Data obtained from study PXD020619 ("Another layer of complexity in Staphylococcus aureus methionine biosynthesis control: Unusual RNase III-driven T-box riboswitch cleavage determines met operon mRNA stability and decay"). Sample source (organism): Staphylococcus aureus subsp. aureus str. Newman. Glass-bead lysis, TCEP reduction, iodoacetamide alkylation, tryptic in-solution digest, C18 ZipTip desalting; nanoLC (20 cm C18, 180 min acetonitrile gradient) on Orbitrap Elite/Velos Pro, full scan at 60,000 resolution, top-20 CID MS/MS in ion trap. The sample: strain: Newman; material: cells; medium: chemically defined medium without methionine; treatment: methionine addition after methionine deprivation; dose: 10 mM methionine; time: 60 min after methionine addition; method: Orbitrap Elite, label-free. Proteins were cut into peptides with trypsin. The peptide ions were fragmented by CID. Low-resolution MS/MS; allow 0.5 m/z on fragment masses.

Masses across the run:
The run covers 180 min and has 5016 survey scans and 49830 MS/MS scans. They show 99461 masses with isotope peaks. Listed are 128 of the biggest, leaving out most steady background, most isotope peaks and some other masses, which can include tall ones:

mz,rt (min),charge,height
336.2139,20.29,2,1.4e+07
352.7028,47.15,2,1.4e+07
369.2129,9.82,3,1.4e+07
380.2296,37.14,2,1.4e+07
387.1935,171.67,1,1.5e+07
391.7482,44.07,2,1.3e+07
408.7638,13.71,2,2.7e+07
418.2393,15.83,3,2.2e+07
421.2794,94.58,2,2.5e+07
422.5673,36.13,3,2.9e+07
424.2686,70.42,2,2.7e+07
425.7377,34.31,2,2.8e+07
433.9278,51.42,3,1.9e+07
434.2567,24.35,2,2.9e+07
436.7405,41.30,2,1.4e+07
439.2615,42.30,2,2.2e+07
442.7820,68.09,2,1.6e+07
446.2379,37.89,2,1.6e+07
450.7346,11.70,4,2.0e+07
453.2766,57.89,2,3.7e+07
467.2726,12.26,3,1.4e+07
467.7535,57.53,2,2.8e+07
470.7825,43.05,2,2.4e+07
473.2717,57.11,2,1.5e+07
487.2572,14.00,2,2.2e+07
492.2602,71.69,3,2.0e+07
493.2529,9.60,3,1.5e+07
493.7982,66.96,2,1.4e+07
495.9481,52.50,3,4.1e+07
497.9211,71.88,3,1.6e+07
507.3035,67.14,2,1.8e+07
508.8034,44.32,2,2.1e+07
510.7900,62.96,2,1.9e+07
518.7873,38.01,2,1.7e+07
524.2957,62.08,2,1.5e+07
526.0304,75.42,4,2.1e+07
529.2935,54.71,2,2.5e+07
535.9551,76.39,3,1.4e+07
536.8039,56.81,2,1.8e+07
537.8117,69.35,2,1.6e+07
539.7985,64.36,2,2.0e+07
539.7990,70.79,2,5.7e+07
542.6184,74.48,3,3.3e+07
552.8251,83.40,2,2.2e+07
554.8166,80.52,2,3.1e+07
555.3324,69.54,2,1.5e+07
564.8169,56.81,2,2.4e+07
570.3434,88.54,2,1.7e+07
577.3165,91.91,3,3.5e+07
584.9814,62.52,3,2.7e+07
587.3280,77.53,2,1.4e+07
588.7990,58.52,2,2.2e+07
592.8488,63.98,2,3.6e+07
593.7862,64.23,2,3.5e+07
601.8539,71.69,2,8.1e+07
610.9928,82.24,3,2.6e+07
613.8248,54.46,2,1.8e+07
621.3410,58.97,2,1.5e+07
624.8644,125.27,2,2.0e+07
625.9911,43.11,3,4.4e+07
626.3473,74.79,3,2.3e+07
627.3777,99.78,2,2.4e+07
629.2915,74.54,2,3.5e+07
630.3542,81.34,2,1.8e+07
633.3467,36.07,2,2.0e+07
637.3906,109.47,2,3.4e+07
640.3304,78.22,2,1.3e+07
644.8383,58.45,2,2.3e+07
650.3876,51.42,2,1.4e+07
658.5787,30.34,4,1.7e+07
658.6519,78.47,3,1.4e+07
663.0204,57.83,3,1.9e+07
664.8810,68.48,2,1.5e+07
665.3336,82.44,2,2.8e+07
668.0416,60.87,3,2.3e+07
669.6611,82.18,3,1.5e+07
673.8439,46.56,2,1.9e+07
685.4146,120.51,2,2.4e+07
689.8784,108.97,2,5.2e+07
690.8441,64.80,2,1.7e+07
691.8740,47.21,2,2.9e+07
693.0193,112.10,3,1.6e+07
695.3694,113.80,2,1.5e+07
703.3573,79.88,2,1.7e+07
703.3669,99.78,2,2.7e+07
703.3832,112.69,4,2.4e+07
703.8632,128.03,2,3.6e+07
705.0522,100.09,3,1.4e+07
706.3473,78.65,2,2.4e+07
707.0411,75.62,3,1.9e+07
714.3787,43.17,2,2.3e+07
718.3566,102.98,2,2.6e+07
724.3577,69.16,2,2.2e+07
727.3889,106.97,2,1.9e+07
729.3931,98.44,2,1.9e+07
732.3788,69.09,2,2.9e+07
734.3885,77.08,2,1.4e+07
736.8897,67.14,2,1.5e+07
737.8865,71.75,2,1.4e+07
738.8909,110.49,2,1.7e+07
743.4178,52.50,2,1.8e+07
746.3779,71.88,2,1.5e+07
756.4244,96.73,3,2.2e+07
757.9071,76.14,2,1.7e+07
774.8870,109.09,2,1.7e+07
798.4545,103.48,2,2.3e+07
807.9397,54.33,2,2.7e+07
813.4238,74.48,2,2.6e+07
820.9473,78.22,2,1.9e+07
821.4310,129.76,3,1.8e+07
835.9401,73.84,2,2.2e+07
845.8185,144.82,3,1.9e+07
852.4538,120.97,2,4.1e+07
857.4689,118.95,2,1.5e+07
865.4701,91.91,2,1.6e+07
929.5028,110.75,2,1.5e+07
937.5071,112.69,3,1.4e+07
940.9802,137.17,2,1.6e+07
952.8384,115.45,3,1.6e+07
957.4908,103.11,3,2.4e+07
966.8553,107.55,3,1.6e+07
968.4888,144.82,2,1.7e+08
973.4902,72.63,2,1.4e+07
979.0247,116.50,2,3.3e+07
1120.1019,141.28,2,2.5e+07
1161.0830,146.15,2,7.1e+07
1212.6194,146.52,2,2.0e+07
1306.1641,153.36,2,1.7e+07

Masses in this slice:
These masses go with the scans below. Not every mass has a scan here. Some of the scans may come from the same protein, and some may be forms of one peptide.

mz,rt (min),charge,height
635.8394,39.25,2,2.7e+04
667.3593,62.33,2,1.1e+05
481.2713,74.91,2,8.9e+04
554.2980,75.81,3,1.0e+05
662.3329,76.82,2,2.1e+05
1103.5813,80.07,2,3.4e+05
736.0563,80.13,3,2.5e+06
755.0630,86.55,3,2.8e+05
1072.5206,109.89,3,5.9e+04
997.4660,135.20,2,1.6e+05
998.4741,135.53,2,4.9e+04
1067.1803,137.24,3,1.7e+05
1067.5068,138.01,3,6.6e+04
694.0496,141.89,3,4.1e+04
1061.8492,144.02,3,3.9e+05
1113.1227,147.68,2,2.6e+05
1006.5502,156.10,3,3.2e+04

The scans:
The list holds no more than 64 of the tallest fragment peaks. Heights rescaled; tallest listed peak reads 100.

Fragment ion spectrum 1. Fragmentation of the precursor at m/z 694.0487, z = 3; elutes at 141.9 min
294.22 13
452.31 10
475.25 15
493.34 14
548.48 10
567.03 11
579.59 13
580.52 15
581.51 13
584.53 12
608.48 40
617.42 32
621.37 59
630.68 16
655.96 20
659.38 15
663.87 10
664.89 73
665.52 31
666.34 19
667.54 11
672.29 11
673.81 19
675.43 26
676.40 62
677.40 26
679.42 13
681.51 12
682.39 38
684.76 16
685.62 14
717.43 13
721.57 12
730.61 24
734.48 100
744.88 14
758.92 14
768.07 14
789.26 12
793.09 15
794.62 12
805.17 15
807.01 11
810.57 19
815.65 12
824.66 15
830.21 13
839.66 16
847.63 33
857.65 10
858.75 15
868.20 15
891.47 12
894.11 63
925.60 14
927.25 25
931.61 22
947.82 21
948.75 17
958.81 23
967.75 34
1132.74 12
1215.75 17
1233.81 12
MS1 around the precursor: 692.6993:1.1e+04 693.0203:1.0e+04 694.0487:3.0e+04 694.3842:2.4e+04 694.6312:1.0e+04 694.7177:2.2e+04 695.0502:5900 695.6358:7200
Labelled peaks: 294.22 [y2] | 475.25 [y4-H2O or y8(2+)] | 493.34 [y4] | 567.03 [b10(2+)] | 608.48 [b11-H2O(2+)] | 617.42 [b11(2+)] | 621.37 [y5] | 673.81 [b12(2+)] | 717.43 [y12(2+) or y6-NH3] | 730.61 [b13(2+)] | 734.48 [y6] | 768.07 [y13(2+)] | 794.62 [b14(2+)] | 824.66 [y14(2+)] | 847.63 [y7] | 858.75 [b15(2+)] | 894.11 [b16(2+)] | 931.61 [y16(2+) or y8-NH3] | 958.81 [b17-H2O(2+)] | 967.75 [b17(2+)] | 1132.74 [b10] | 1233.81 [b11]
Ranking:
1. AFDVLTKDELTILQQAFK (99%)
Protein: MarR family regulatory protein (NWMN_2418, A0A0H3KAK7)

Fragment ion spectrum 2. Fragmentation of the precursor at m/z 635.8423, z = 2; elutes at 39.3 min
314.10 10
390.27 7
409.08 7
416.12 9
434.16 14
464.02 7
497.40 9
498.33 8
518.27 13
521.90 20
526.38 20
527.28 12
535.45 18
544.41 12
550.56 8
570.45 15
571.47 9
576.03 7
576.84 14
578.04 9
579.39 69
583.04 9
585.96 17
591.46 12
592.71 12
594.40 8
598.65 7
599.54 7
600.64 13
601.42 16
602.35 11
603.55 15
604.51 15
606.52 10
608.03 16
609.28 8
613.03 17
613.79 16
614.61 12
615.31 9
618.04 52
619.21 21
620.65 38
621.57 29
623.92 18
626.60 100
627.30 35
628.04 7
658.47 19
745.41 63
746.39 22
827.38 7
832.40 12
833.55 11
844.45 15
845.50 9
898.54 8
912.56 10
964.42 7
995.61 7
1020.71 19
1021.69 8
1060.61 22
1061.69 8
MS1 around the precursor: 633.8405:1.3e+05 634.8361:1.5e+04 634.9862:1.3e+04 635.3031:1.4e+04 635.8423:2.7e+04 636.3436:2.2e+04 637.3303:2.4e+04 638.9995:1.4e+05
Labelled peaks: 526.38 [b5] | 544.41 [y4] | 579.39 [y11(2+)] | 601.42 [y5] | 626.60 [precursor-H2O(2+)] | 658.47 [y6] | 745.41 [y7] | 746.39 [y7+i] | 844.45 [y8] | 845.50 [y8+i] | 1060.61 [y10] | 1061.69 [y10+i]
Ranking:
1. LPSEVSGGQLQR (99%)
Protein: Nickel import system ATP-binding protein NikE (nikE, Q99UA3)

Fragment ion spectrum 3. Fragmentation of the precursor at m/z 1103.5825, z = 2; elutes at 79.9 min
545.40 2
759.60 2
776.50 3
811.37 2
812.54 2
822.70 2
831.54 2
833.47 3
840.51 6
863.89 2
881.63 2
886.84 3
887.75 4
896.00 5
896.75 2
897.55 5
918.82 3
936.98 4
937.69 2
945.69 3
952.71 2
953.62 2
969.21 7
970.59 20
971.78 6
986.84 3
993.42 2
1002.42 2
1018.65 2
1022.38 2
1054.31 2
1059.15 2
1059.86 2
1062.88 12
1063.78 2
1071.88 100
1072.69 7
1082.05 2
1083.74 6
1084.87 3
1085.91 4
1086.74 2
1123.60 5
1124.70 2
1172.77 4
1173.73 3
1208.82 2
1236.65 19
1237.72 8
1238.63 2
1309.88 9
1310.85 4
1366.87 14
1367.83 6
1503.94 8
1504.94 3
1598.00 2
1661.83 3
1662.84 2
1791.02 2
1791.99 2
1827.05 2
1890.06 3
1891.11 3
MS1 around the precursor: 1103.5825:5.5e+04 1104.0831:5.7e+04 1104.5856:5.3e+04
Labelled peaks: 545.40 [y5] | 759.60 [y7] | 840.51 [b8] | 896.00 [b17(2+)] | 897.55 [b9] | 952.71 [y9-H2O] | 969.21 [y18(2+)] | 970.59 [y9] | 971.78 [y9+i] | 1083.74 [y10] | 1084.87 [y10+i] | 1123.60 [b11] | 1124.70 [b11+i] | 1236.65 [b12] | 1237.72 [b12+i] | 1309.88 [y12] | 1310.85 [y12+i] | 1366.87 [y13] | 1367.83 [y13+i] | 1503.94 [y14] | 1504.94 [y14+i] | 1661.83 [b16] | 1662.84 [b16+i] | 1791.02 [b17] | 1791.99 [b17+i] | 1890.06 [b18] | 1891.11 [b18+i]
Ranking:
1. VAVTGQM(+15.99)HGPELPNTIEVLGK (99%)
Protein: Glutamate--tRNA ligase (gltX, A6QEI0)

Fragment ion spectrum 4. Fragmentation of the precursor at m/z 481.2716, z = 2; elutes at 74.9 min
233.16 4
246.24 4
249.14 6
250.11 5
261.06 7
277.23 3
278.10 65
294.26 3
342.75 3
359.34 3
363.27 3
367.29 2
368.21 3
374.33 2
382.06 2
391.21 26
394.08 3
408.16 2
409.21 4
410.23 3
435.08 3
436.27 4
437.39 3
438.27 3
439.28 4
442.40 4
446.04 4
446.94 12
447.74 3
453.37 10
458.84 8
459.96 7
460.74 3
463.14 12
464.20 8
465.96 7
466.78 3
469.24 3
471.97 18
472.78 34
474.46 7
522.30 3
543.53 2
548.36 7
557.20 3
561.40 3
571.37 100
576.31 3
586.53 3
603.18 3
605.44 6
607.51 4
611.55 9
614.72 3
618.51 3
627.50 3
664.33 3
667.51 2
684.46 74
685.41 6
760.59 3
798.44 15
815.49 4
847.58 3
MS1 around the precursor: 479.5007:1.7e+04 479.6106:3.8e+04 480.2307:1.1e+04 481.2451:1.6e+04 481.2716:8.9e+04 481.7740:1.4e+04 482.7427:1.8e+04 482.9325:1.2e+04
Labelled peaks: 246.24 [y2] | 261.06 [b2-NH3] | 278.10 [b2] | 359.34 [y3] | 363.27 [a3] | 391.21 [b3] | 571.37 [y5] | 684.46 [y6] | 685.41 [y6+i] | 798.44 [y7] | 815.49 [b7]
Ranking:
1. YNIPDLVK (99%)
Protein: Uncharacterized protein (NWMN_2238, A0A0H3KA47)

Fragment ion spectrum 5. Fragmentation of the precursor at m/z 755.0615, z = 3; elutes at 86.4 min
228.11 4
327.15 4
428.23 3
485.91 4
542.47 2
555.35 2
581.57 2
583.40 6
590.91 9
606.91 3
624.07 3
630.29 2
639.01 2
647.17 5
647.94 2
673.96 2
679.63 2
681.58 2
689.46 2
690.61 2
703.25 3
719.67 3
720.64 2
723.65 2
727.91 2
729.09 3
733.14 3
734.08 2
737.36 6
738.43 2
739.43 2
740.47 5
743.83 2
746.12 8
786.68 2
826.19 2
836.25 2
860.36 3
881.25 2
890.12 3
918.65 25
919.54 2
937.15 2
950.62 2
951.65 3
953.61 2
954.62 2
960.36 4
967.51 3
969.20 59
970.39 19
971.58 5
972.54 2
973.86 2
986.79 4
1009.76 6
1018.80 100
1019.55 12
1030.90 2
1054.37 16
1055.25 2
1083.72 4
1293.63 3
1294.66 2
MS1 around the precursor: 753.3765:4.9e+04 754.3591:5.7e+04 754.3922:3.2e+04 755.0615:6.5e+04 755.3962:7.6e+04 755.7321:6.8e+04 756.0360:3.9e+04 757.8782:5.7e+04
Relative to scan 3, the neutral mass is about 57.01 Da heavier. Shared peaks include that scan's y10 and y18(2+). Shifted by that mass: scan 3's b12 to 1293.63.
Labelled peaks: 228.11 [b2] | 327.15 [b3] | 428.23 [b4] | 485.91 [y9(2+)] | 542.47 [y10(2+)] | 590.91 [b11(2+)] | 890.12 [y16(2+)] | 918.65 [y17(2+)] | 969.20 [y18(2+)] | 1018.80 [y19(2+)] | 1054.37 [y20(2+)] | 1083.72 [y10] | 1293.63 [b12] | 1294.66 [b12+i]
Ranking:
1. (+57.02)-VAVTGQM(+15.99)HGPELPNTIEVLGK (75%)
Protein: Glutamate--tRNA ligase (gltX, A6QEI0), if the peptide is right

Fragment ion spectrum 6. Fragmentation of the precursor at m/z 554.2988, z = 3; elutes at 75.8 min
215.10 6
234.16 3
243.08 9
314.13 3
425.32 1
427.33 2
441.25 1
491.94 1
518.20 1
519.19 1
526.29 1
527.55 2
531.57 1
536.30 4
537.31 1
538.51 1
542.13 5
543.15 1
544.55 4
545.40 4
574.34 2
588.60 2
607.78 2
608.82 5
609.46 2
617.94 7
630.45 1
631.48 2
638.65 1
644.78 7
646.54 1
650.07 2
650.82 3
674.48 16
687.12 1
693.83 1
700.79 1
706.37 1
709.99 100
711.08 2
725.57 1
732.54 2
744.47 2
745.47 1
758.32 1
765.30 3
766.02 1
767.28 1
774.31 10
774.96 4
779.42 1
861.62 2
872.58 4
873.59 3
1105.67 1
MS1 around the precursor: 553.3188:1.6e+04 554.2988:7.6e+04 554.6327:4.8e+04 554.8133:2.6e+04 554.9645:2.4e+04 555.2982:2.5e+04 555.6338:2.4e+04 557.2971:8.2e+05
Labelled peaks: 215.10 [a2] | 243.08 [b2] | 314.13 [b3] | 617.94 [y10(2+)] | 674.48 [y11(2+)] | 709.99 [y12(2+)] | 774.31 [y13(2+)] | 861.62 [y7]
Ranking:
1. LEALEPFESAEIK(+57.02)K (45%)
2. LEALEPFESAE(+57.02)IKK (20%)
The doubt is over which residue is modified.
Protein: Glutamate--tRNA ligase (gltX, A6QEI0), if the peptide is right

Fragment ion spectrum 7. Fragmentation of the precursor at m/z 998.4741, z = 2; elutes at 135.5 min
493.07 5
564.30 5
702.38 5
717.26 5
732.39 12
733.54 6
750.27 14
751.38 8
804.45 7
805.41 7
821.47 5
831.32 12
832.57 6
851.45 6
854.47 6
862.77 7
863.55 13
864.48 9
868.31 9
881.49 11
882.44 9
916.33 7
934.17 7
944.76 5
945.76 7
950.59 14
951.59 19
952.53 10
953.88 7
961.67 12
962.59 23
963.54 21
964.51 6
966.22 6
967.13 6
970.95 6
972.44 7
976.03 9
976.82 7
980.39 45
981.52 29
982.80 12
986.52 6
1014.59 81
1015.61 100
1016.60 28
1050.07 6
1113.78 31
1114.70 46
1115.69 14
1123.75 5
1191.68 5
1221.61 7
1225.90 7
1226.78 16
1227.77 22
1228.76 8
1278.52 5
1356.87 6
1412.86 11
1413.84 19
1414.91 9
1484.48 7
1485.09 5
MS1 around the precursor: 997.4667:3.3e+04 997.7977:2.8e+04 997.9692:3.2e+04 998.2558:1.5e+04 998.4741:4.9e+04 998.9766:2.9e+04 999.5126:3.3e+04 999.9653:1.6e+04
Labelled peaks: 564.30 [b5-H2O] | 750.27 [b7-H2O] | 751.38 [b7-H2O+i] | 804.45 [y6] | 863.55 [b8-H2O] | 864.48 [b8-H2O+i] | 881.49 [b8] | 962.59 [b9-H2O] | 980.39 [b9] | 981.52 [b9+i] | 1014.59 [y8] | 1113.78 [y9] | 1226.78 [y10] | 1412.86 [y12]
Ranking:
1. EMSYAGEIVPLSEM(+15.99)FFK with an M+2 precursor (90%)
Protein: Glutamate--tRNA ligase (gltX, A6QEI0)

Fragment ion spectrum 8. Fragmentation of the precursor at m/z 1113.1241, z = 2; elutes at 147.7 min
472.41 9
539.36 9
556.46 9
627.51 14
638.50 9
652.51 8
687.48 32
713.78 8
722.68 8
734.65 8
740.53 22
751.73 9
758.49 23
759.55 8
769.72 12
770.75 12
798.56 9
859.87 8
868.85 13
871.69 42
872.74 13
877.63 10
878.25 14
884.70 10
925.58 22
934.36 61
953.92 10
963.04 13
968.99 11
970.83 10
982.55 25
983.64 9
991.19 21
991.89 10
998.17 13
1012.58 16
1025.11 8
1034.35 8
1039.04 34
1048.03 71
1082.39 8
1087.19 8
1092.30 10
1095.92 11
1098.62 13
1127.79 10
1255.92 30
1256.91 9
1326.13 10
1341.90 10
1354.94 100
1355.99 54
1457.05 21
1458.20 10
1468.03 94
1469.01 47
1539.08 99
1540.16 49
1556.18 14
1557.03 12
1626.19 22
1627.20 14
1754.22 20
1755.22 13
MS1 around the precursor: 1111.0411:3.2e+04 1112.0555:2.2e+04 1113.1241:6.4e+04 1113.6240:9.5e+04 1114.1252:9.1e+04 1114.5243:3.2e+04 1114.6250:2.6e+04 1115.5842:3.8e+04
Labelled peaks: 472.41 [y5] | 539.36 [b5-H2O] | 652.51 [b6-H2O] | 687.48 [y7] | 734.65 [b13(2+)] | 751.73 [b7-H2O] | 758.49 [y8] | 759.55 [y8+i] | 769.72 [b7] | 871.69 [y9] | 872.74 [y9+i] | 884.70 [b8] | 934.36 [b17(2+)] | 970.83 [y10] | 1012.58 [b9] | 1048.03 [b20(2+) or y20-H2O(2+)] | 1098.62 [y11] | 1127.79 [b10] | 1255.92 [b11] | 1256.91 [b11+i] | 1341.90 [y13] | 1354.94 [b12] | 1355.99 [b12+i] | 1457.05 [y14] | 1458.20 [y14+i] | 1468.03 [b13] | 1469.01 [b13+i] | 1539.08 [b14] | 1540.16 [b14+i] | 1556.18 [y15] | 1557.03 [y15+i] | 1626.19 [b15] | 1627.20 [b15+i] | 1754.22 [b16] | 1755.22 [b16+i]
Ranking:
1. LSINEIVDKDQVLASQIGGLL (99%)
Protein: Uncharacterized protein (NWMN_0413, A0A0H3KAX8)

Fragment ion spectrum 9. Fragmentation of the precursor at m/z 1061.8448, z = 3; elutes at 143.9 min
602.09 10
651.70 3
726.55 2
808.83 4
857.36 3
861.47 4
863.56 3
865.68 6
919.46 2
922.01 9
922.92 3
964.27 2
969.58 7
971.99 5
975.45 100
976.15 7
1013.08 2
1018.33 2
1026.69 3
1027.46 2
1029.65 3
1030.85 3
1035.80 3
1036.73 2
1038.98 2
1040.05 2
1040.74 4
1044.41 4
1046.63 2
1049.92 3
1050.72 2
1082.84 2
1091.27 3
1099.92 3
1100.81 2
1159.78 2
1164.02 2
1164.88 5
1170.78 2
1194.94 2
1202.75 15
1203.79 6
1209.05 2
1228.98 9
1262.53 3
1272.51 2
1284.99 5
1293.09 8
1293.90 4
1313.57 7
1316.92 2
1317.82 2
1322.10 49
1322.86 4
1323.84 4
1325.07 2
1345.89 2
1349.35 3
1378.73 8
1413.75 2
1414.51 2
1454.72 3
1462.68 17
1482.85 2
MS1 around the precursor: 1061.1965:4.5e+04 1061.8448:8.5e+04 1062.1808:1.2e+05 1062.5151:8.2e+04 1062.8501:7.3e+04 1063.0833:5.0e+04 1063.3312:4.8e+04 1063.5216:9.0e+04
Labelled peaks: 602.09 [y10(2+)] | 857.36 [b8] | 863.56 [y7] | 865.68 [y15(2+)] | 922.01 [y16(2+)] | 975.45 [y26(3+)] | 1035.80 [y18(2+)] | 1202.75 [y10] | 1203.79 [y10+i] | 1228.98 [y21(2+)] | 1322.10 [y23(2+)] | 1413.75 [y25(2+)] | 1454.72 [b13] | 1462.68 [y26(2+)]
Ranking:
1. EMPALGEEEQQVINGEQVPELMTHLFSK (99%)
Protein: Glutamate--tRNA ligase (gltX, A6QEI0)

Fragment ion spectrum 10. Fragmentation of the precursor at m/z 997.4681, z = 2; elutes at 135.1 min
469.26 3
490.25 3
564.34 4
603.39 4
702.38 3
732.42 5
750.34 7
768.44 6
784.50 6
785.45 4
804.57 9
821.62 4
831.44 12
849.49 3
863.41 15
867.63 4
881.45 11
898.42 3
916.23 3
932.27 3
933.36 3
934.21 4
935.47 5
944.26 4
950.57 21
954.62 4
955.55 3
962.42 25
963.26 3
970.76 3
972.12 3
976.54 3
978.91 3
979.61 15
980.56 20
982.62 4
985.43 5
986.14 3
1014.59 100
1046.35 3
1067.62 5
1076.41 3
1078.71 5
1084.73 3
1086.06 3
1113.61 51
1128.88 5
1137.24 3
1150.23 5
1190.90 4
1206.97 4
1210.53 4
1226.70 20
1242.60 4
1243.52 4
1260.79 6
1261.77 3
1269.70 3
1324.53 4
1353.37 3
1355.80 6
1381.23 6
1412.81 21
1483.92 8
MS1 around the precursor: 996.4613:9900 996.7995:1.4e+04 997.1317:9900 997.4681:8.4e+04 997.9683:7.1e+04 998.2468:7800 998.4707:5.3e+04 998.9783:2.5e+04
Labelled peaks: 564.34 [b5-H2O] | 750.34 [b7-H2O] | 768.44 [b7] | 804.57 [y6] | 863.41 [b8-H2O] | 867.63 [y15(2+)] | 881.45 [b8] | 962.42 [b9-H2O] | 963.26 [b9-H2O+i] | 980.56 [b9] | 1014.59 [y8] | 1113.61 [y9] | 1226.70 [y10] | 1355.80 [y11] | 1412.81 [y12] | 1483.92 [y13]
Ranking:
1. EMSYAGEIVPLSEM(+15.99)FFK (99%)
Protein: Glutamate--tRNA ligase (gltX, A6QEI0)

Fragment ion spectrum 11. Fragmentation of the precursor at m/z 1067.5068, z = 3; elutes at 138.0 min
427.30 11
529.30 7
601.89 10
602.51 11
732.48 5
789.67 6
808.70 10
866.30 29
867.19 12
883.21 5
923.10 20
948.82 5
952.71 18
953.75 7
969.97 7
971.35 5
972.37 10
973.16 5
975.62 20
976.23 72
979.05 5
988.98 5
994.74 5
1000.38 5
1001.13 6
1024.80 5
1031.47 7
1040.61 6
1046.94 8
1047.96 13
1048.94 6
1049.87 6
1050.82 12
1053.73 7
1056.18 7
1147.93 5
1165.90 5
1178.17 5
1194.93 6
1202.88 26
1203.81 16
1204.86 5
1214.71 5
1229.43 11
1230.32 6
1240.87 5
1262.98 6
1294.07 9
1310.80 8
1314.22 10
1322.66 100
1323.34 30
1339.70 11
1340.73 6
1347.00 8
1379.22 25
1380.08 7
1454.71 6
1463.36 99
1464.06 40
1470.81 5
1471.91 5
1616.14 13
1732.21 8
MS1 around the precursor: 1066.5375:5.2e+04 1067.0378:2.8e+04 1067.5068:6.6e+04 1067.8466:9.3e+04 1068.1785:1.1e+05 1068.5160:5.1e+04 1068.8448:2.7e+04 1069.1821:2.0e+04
Labelled peaks: 427.30 [b4-H2O] | 601.89 [y10(2+)] | 732.48 [y6] | 808.70 [y14(2+)] | 866.30 [y15(2+)] | 972.37 [y17(2+)] | 1000.38 [b18(2+)] | 1024.80 [y27(3+)] | 1202.88 [y10] | 1203.81 [y10+i] | 1229.43 [y21(2+)] | 1294.07 [y22(2+)] | 1339.70 [b12-H2O] | 1470.81 [b13] | 1471.91 [b13+i] | 1616.14 [y14]
Ranking:
1. EM(+15.99)PALGEEEQQVIN(+0.98)GEQVPELMTHLFSK (50%)
Protein: Glutamate--tRNA ligase (gltX, A6QEI0), if the peptide is right

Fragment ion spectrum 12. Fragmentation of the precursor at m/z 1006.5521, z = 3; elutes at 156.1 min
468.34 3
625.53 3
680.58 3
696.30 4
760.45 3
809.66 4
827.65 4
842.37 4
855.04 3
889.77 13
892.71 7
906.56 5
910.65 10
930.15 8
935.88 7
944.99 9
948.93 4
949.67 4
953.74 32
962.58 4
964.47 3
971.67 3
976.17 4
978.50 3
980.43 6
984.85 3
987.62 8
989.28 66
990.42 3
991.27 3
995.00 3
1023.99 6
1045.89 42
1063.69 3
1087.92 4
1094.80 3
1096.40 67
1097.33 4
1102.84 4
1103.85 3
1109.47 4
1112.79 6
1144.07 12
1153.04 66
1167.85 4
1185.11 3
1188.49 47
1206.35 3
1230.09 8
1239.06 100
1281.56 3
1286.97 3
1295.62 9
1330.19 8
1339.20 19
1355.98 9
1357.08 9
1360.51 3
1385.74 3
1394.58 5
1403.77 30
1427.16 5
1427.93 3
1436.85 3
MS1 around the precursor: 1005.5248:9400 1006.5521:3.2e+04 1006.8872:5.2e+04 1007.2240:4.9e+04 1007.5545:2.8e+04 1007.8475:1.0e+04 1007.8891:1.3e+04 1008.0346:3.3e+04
Labelled peaks: 827.65 [b8] | 889.77 [y15(2+)] | 910.65 [b9-H2O] | 944.99 [y16-NH3(2+) or y16-H2O(2+)] | 953.74 [y16(2+)] | 987.62 [y8] | 989.28 [y17(2+)] | 1045.89 [y18(2+)] | 1096.40 [y19(2+)] | 1112.79 [b11] | 1144.07 [y20-NH3(2+) or y20-H2O(2+)] | 1153.04 [y20(2+)] | 1188.49 [y21(2+)] | 1230.09 [y22-H2O(2+) or y22-NH3(2+)] | 1239.06 [y22(2+)] | 1295.62 [y23(2+)] | 1339.20 [y24(2+)]
Ranking:
1. VLESLTALTIAQSFSQLIDDEINQIKK (90%)
Protein: Uncharacterized protein (NWMN_0413, A0A0H3KAX8)

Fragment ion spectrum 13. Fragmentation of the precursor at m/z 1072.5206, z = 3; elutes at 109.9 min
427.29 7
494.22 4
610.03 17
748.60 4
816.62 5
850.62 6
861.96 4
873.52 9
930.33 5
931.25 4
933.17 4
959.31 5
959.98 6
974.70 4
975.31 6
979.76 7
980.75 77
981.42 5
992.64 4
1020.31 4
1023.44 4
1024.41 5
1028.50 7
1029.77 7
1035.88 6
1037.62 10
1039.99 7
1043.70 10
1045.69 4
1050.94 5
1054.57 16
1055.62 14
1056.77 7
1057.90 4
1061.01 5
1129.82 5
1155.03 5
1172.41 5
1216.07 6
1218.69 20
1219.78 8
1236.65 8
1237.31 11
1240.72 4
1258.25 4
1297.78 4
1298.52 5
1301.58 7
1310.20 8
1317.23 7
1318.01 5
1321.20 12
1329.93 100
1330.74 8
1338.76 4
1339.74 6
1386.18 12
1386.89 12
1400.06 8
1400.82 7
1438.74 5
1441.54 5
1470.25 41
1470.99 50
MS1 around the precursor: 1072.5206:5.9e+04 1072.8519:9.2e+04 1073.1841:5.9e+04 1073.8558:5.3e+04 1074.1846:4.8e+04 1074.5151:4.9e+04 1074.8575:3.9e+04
Labelled peaks: 427.29 [b4-H2O] | 494.22 [y4] | 610.03 [y10(2+)] | 816.62 [y14(2+)] | 873.52 [b8 or y15(2+)] | 930.33 [y16(2+)] | 979.76 [y17(2+)] | 980.75 [y26(3+)] | 992.64 [y8] | 1043.70 [y18(2+)] | 1172.41 [y20(2+)] | 1218.69 [y10] | 1219.78 [y10+i] | 1236.65 [y21(2+)] | 1329.93 [y23(2+)] | 1339.74 [b12-H2O] | 1386.18 [y24(2+)] | 1470.25 [y26(2+)]
Ranking:
1. EM(+15.99)PALGEEEQQVINGEQVPELM(+15.99)THLFSK (90%)
Protein: Glutamate--tRNA ligase (gltX, A6QEI0)

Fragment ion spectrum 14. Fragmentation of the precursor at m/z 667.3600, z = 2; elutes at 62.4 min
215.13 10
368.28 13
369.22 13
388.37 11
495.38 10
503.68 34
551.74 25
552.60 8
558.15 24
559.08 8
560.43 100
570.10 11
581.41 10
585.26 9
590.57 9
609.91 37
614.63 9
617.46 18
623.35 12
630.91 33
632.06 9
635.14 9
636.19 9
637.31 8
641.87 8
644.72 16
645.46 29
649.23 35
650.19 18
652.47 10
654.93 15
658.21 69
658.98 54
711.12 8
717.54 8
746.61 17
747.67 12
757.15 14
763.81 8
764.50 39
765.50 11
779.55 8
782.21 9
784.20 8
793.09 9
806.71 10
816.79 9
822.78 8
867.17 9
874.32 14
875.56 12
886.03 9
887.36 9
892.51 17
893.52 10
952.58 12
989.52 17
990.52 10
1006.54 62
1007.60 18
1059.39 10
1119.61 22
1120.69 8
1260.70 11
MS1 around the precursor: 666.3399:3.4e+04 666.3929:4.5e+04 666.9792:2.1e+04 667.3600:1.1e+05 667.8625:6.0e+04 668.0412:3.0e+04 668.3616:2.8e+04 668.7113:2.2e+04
Labelled peaks: 215.13 [b2] | 388.37 [y3] | 503.68 [y8(2+)] | 560.43 [y9(2+)] | 609.91 [y10(2+)] | 617.46 [y5] | 658.21 [precursor-H2O(2+)] | 717.54 [b6] | 764.50 [y6] | 765.50 [y6+i] | 892.51 [y7] | 893.52 [y7+i] | 989.52 [y8-NH3] | 990.52 [y8-NH3+i] | 1006.54 [y8] | 1007.60 [y8+i] | 1119.61 [y9] | 1120.69 [y9+i]
Ranking:
1. DVINQFNDLKK (99%)
Protein: Uncharacterized protein (NWMN_0413, A0A0H3KAX8)

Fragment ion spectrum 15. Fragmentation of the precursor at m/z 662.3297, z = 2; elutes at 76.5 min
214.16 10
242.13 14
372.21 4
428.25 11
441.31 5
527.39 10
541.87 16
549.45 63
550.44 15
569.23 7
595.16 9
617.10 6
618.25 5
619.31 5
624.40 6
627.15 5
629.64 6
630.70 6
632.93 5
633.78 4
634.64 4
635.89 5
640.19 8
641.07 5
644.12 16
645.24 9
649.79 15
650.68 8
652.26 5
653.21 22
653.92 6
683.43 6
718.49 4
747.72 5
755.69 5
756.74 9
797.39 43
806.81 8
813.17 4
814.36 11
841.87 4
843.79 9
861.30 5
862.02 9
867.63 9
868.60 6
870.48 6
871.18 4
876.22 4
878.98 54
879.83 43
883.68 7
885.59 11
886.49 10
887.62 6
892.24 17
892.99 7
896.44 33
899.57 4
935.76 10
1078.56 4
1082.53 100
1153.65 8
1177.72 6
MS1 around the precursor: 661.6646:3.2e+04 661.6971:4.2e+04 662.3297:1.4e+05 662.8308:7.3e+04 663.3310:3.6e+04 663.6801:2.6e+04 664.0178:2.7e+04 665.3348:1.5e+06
Labelled peaks: 214.16 [a2] | 242.13 [b2] | 428.25 [b3] | 441.31 [y3] | 527.39 [b4] | 541.87 [y8(2+)] | 569.23 [y4] | 624.40 [b5-NH3] | 653.21 [precursor-H2O(2+)] | 683.43 [y5] | 797.39 [y6] | 896.44 [y7] | 1082.53 [y8] | 1153.65 [y9]
Ranking:
1. (+57.02)-LAWVNNQYMK (80%)
Protein: Glutamate--tRNA ligase (gltX, A6QEI0), if the peptide is right

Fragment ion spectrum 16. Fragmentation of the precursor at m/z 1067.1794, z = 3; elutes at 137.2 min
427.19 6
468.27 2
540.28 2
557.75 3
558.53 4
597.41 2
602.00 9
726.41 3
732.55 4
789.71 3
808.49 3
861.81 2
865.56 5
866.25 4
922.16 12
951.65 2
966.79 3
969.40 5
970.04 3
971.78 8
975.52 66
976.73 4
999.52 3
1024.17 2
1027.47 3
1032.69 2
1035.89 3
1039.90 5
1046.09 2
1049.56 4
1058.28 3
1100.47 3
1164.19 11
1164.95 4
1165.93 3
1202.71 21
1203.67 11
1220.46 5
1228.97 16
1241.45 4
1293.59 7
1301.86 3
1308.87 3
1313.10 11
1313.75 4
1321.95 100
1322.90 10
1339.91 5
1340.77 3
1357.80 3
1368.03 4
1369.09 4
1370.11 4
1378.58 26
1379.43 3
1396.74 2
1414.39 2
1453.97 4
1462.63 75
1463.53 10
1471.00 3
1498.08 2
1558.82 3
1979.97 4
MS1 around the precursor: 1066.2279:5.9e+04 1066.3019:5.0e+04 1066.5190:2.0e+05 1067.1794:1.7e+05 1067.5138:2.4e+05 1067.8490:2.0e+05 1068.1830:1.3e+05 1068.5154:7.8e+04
Relative to scan 13, the neutral mass is about 16.02 Da lighter. Moved by the same mass, divided by the ion's charge: scan 13's y10 to 1202.71, y10(2+) to 602.00, y14(2+) to 808.49, y16(2+) to 922.16, y17(2+) to 971.78.
Labelled peaks: 427.19 [b4-H2O] | 540.28 [b5-H2O] | 597.41 [b6-H2O] | 602.00 [y10(2+)] | 726.41 [b7-H2O] | 732.55 [y6] | 808.49 [y14(2+)] | 865.56 [y15(2+)] | 922.16 [y16(2+)] | 971.78 [y17(2+)] | 975.52 [y26(3+)] | 999.52 [b18(2+)] | 1164.19 [y20(2+)] | 1202.71 [y10] | 1203.67 [y10+i] | 1228.97 [y21(2+)] | 1241.45 [b11-NH3] | 1301.86 [y11] | 1313.10 [y23-NH3(2+) or y23-H2O(2+)] | 1321.95 [y23(2+)] | 1378.58 [y24(2+)] | 1462.63 [y26(2+)] | 1558.82 [y13] | 1979.97 [b18-H2O]
Ranking:
1. EM(+15.99)PALGEEEQQVINGEQVPELMTHLFSK (99%)
Protein: Glutamate--tRNA ligase (gltX, A6QEI0)

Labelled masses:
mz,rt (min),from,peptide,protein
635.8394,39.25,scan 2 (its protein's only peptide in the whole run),LPSEVSGGQLQR,nikE (rests on one peptide)
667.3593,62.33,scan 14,DVINQFNDLKK,Uncharacterized protein (A0A0H3KAX8)
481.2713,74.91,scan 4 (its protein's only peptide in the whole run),YNIPDLVK,Uncharacterized protein (A0A0H3KA47) (rests on one peptide)
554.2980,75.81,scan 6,LEALEPFESAEIK(+57.02)K (only a guess),"gltX, if the peptide is right"
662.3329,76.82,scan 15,(+57.02)-LAWVNNQYMK (uncertain),"gltX, if the peptide is right"
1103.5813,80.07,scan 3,VAVTGQM(+15.99)HGPELPNTIEVLGK,gltX
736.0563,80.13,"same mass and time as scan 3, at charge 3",VAVTGQM(+15.99)HGPELPNTIEVLGK,gltX
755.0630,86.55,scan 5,(+57.02)-VAVTGQM(+15.99)HGPELPNTIEVLGK (uncertain),"gltX, if the peptide is right"
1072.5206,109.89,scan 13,EM(+15.99)PALGEEEQQVINGEQVPELM(+15.99)THLFSK,gltX
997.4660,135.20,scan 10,EMSYAGEIVPLSEM(+15.99)FFK,gltX
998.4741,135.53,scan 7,EMSYAGEIVPLSEM(+15.99)FFK with an M+2 precursor,gltX
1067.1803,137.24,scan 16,EM(+15.99)PALGEEEQQVINGEQVPELMTHLFSK,gltX
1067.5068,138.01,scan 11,EM(+15.99)PALGEEEQQVIN(+0.98)GEQVPELMTHLFSK (only a guess),"gltX, if the peptide is right"
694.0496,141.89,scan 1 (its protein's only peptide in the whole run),AFDVLTKDELTILQQAFK,MarR family regulatory protein (A0A0H3KAK7) (rests on one peptide)
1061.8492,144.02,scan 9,EMPALGEEEQQVINGEQVPELMTHLFSK,gltX
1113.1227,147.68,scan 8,LSINEIVDKDQVLASQIGGLL,Uncharacterized protein (A0A0H3KAX8)
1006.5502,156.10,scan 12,VLESLTALTIAQSFSQLIDDEINQIKK,Uncharacterized protein (A0A0H3KAX8)

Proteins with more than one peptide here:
- Scans 3, 7, 9, 10, 13 and 16: 3 peptides of Glutamate--tRNA ligase (gltX, A6QEI0). These scans cover residues 373-417 and 453-473 of its 484 residues. Scans 5, 6, 11 and 15 may belong here too.
- Scans 8, 12 and 14: 3 peptides of Uncharacterized protein (NWMN_0413, A0A0H3KAX8). These scans cover residues 42-52, 319-345 and 422-442 of its 442 residues.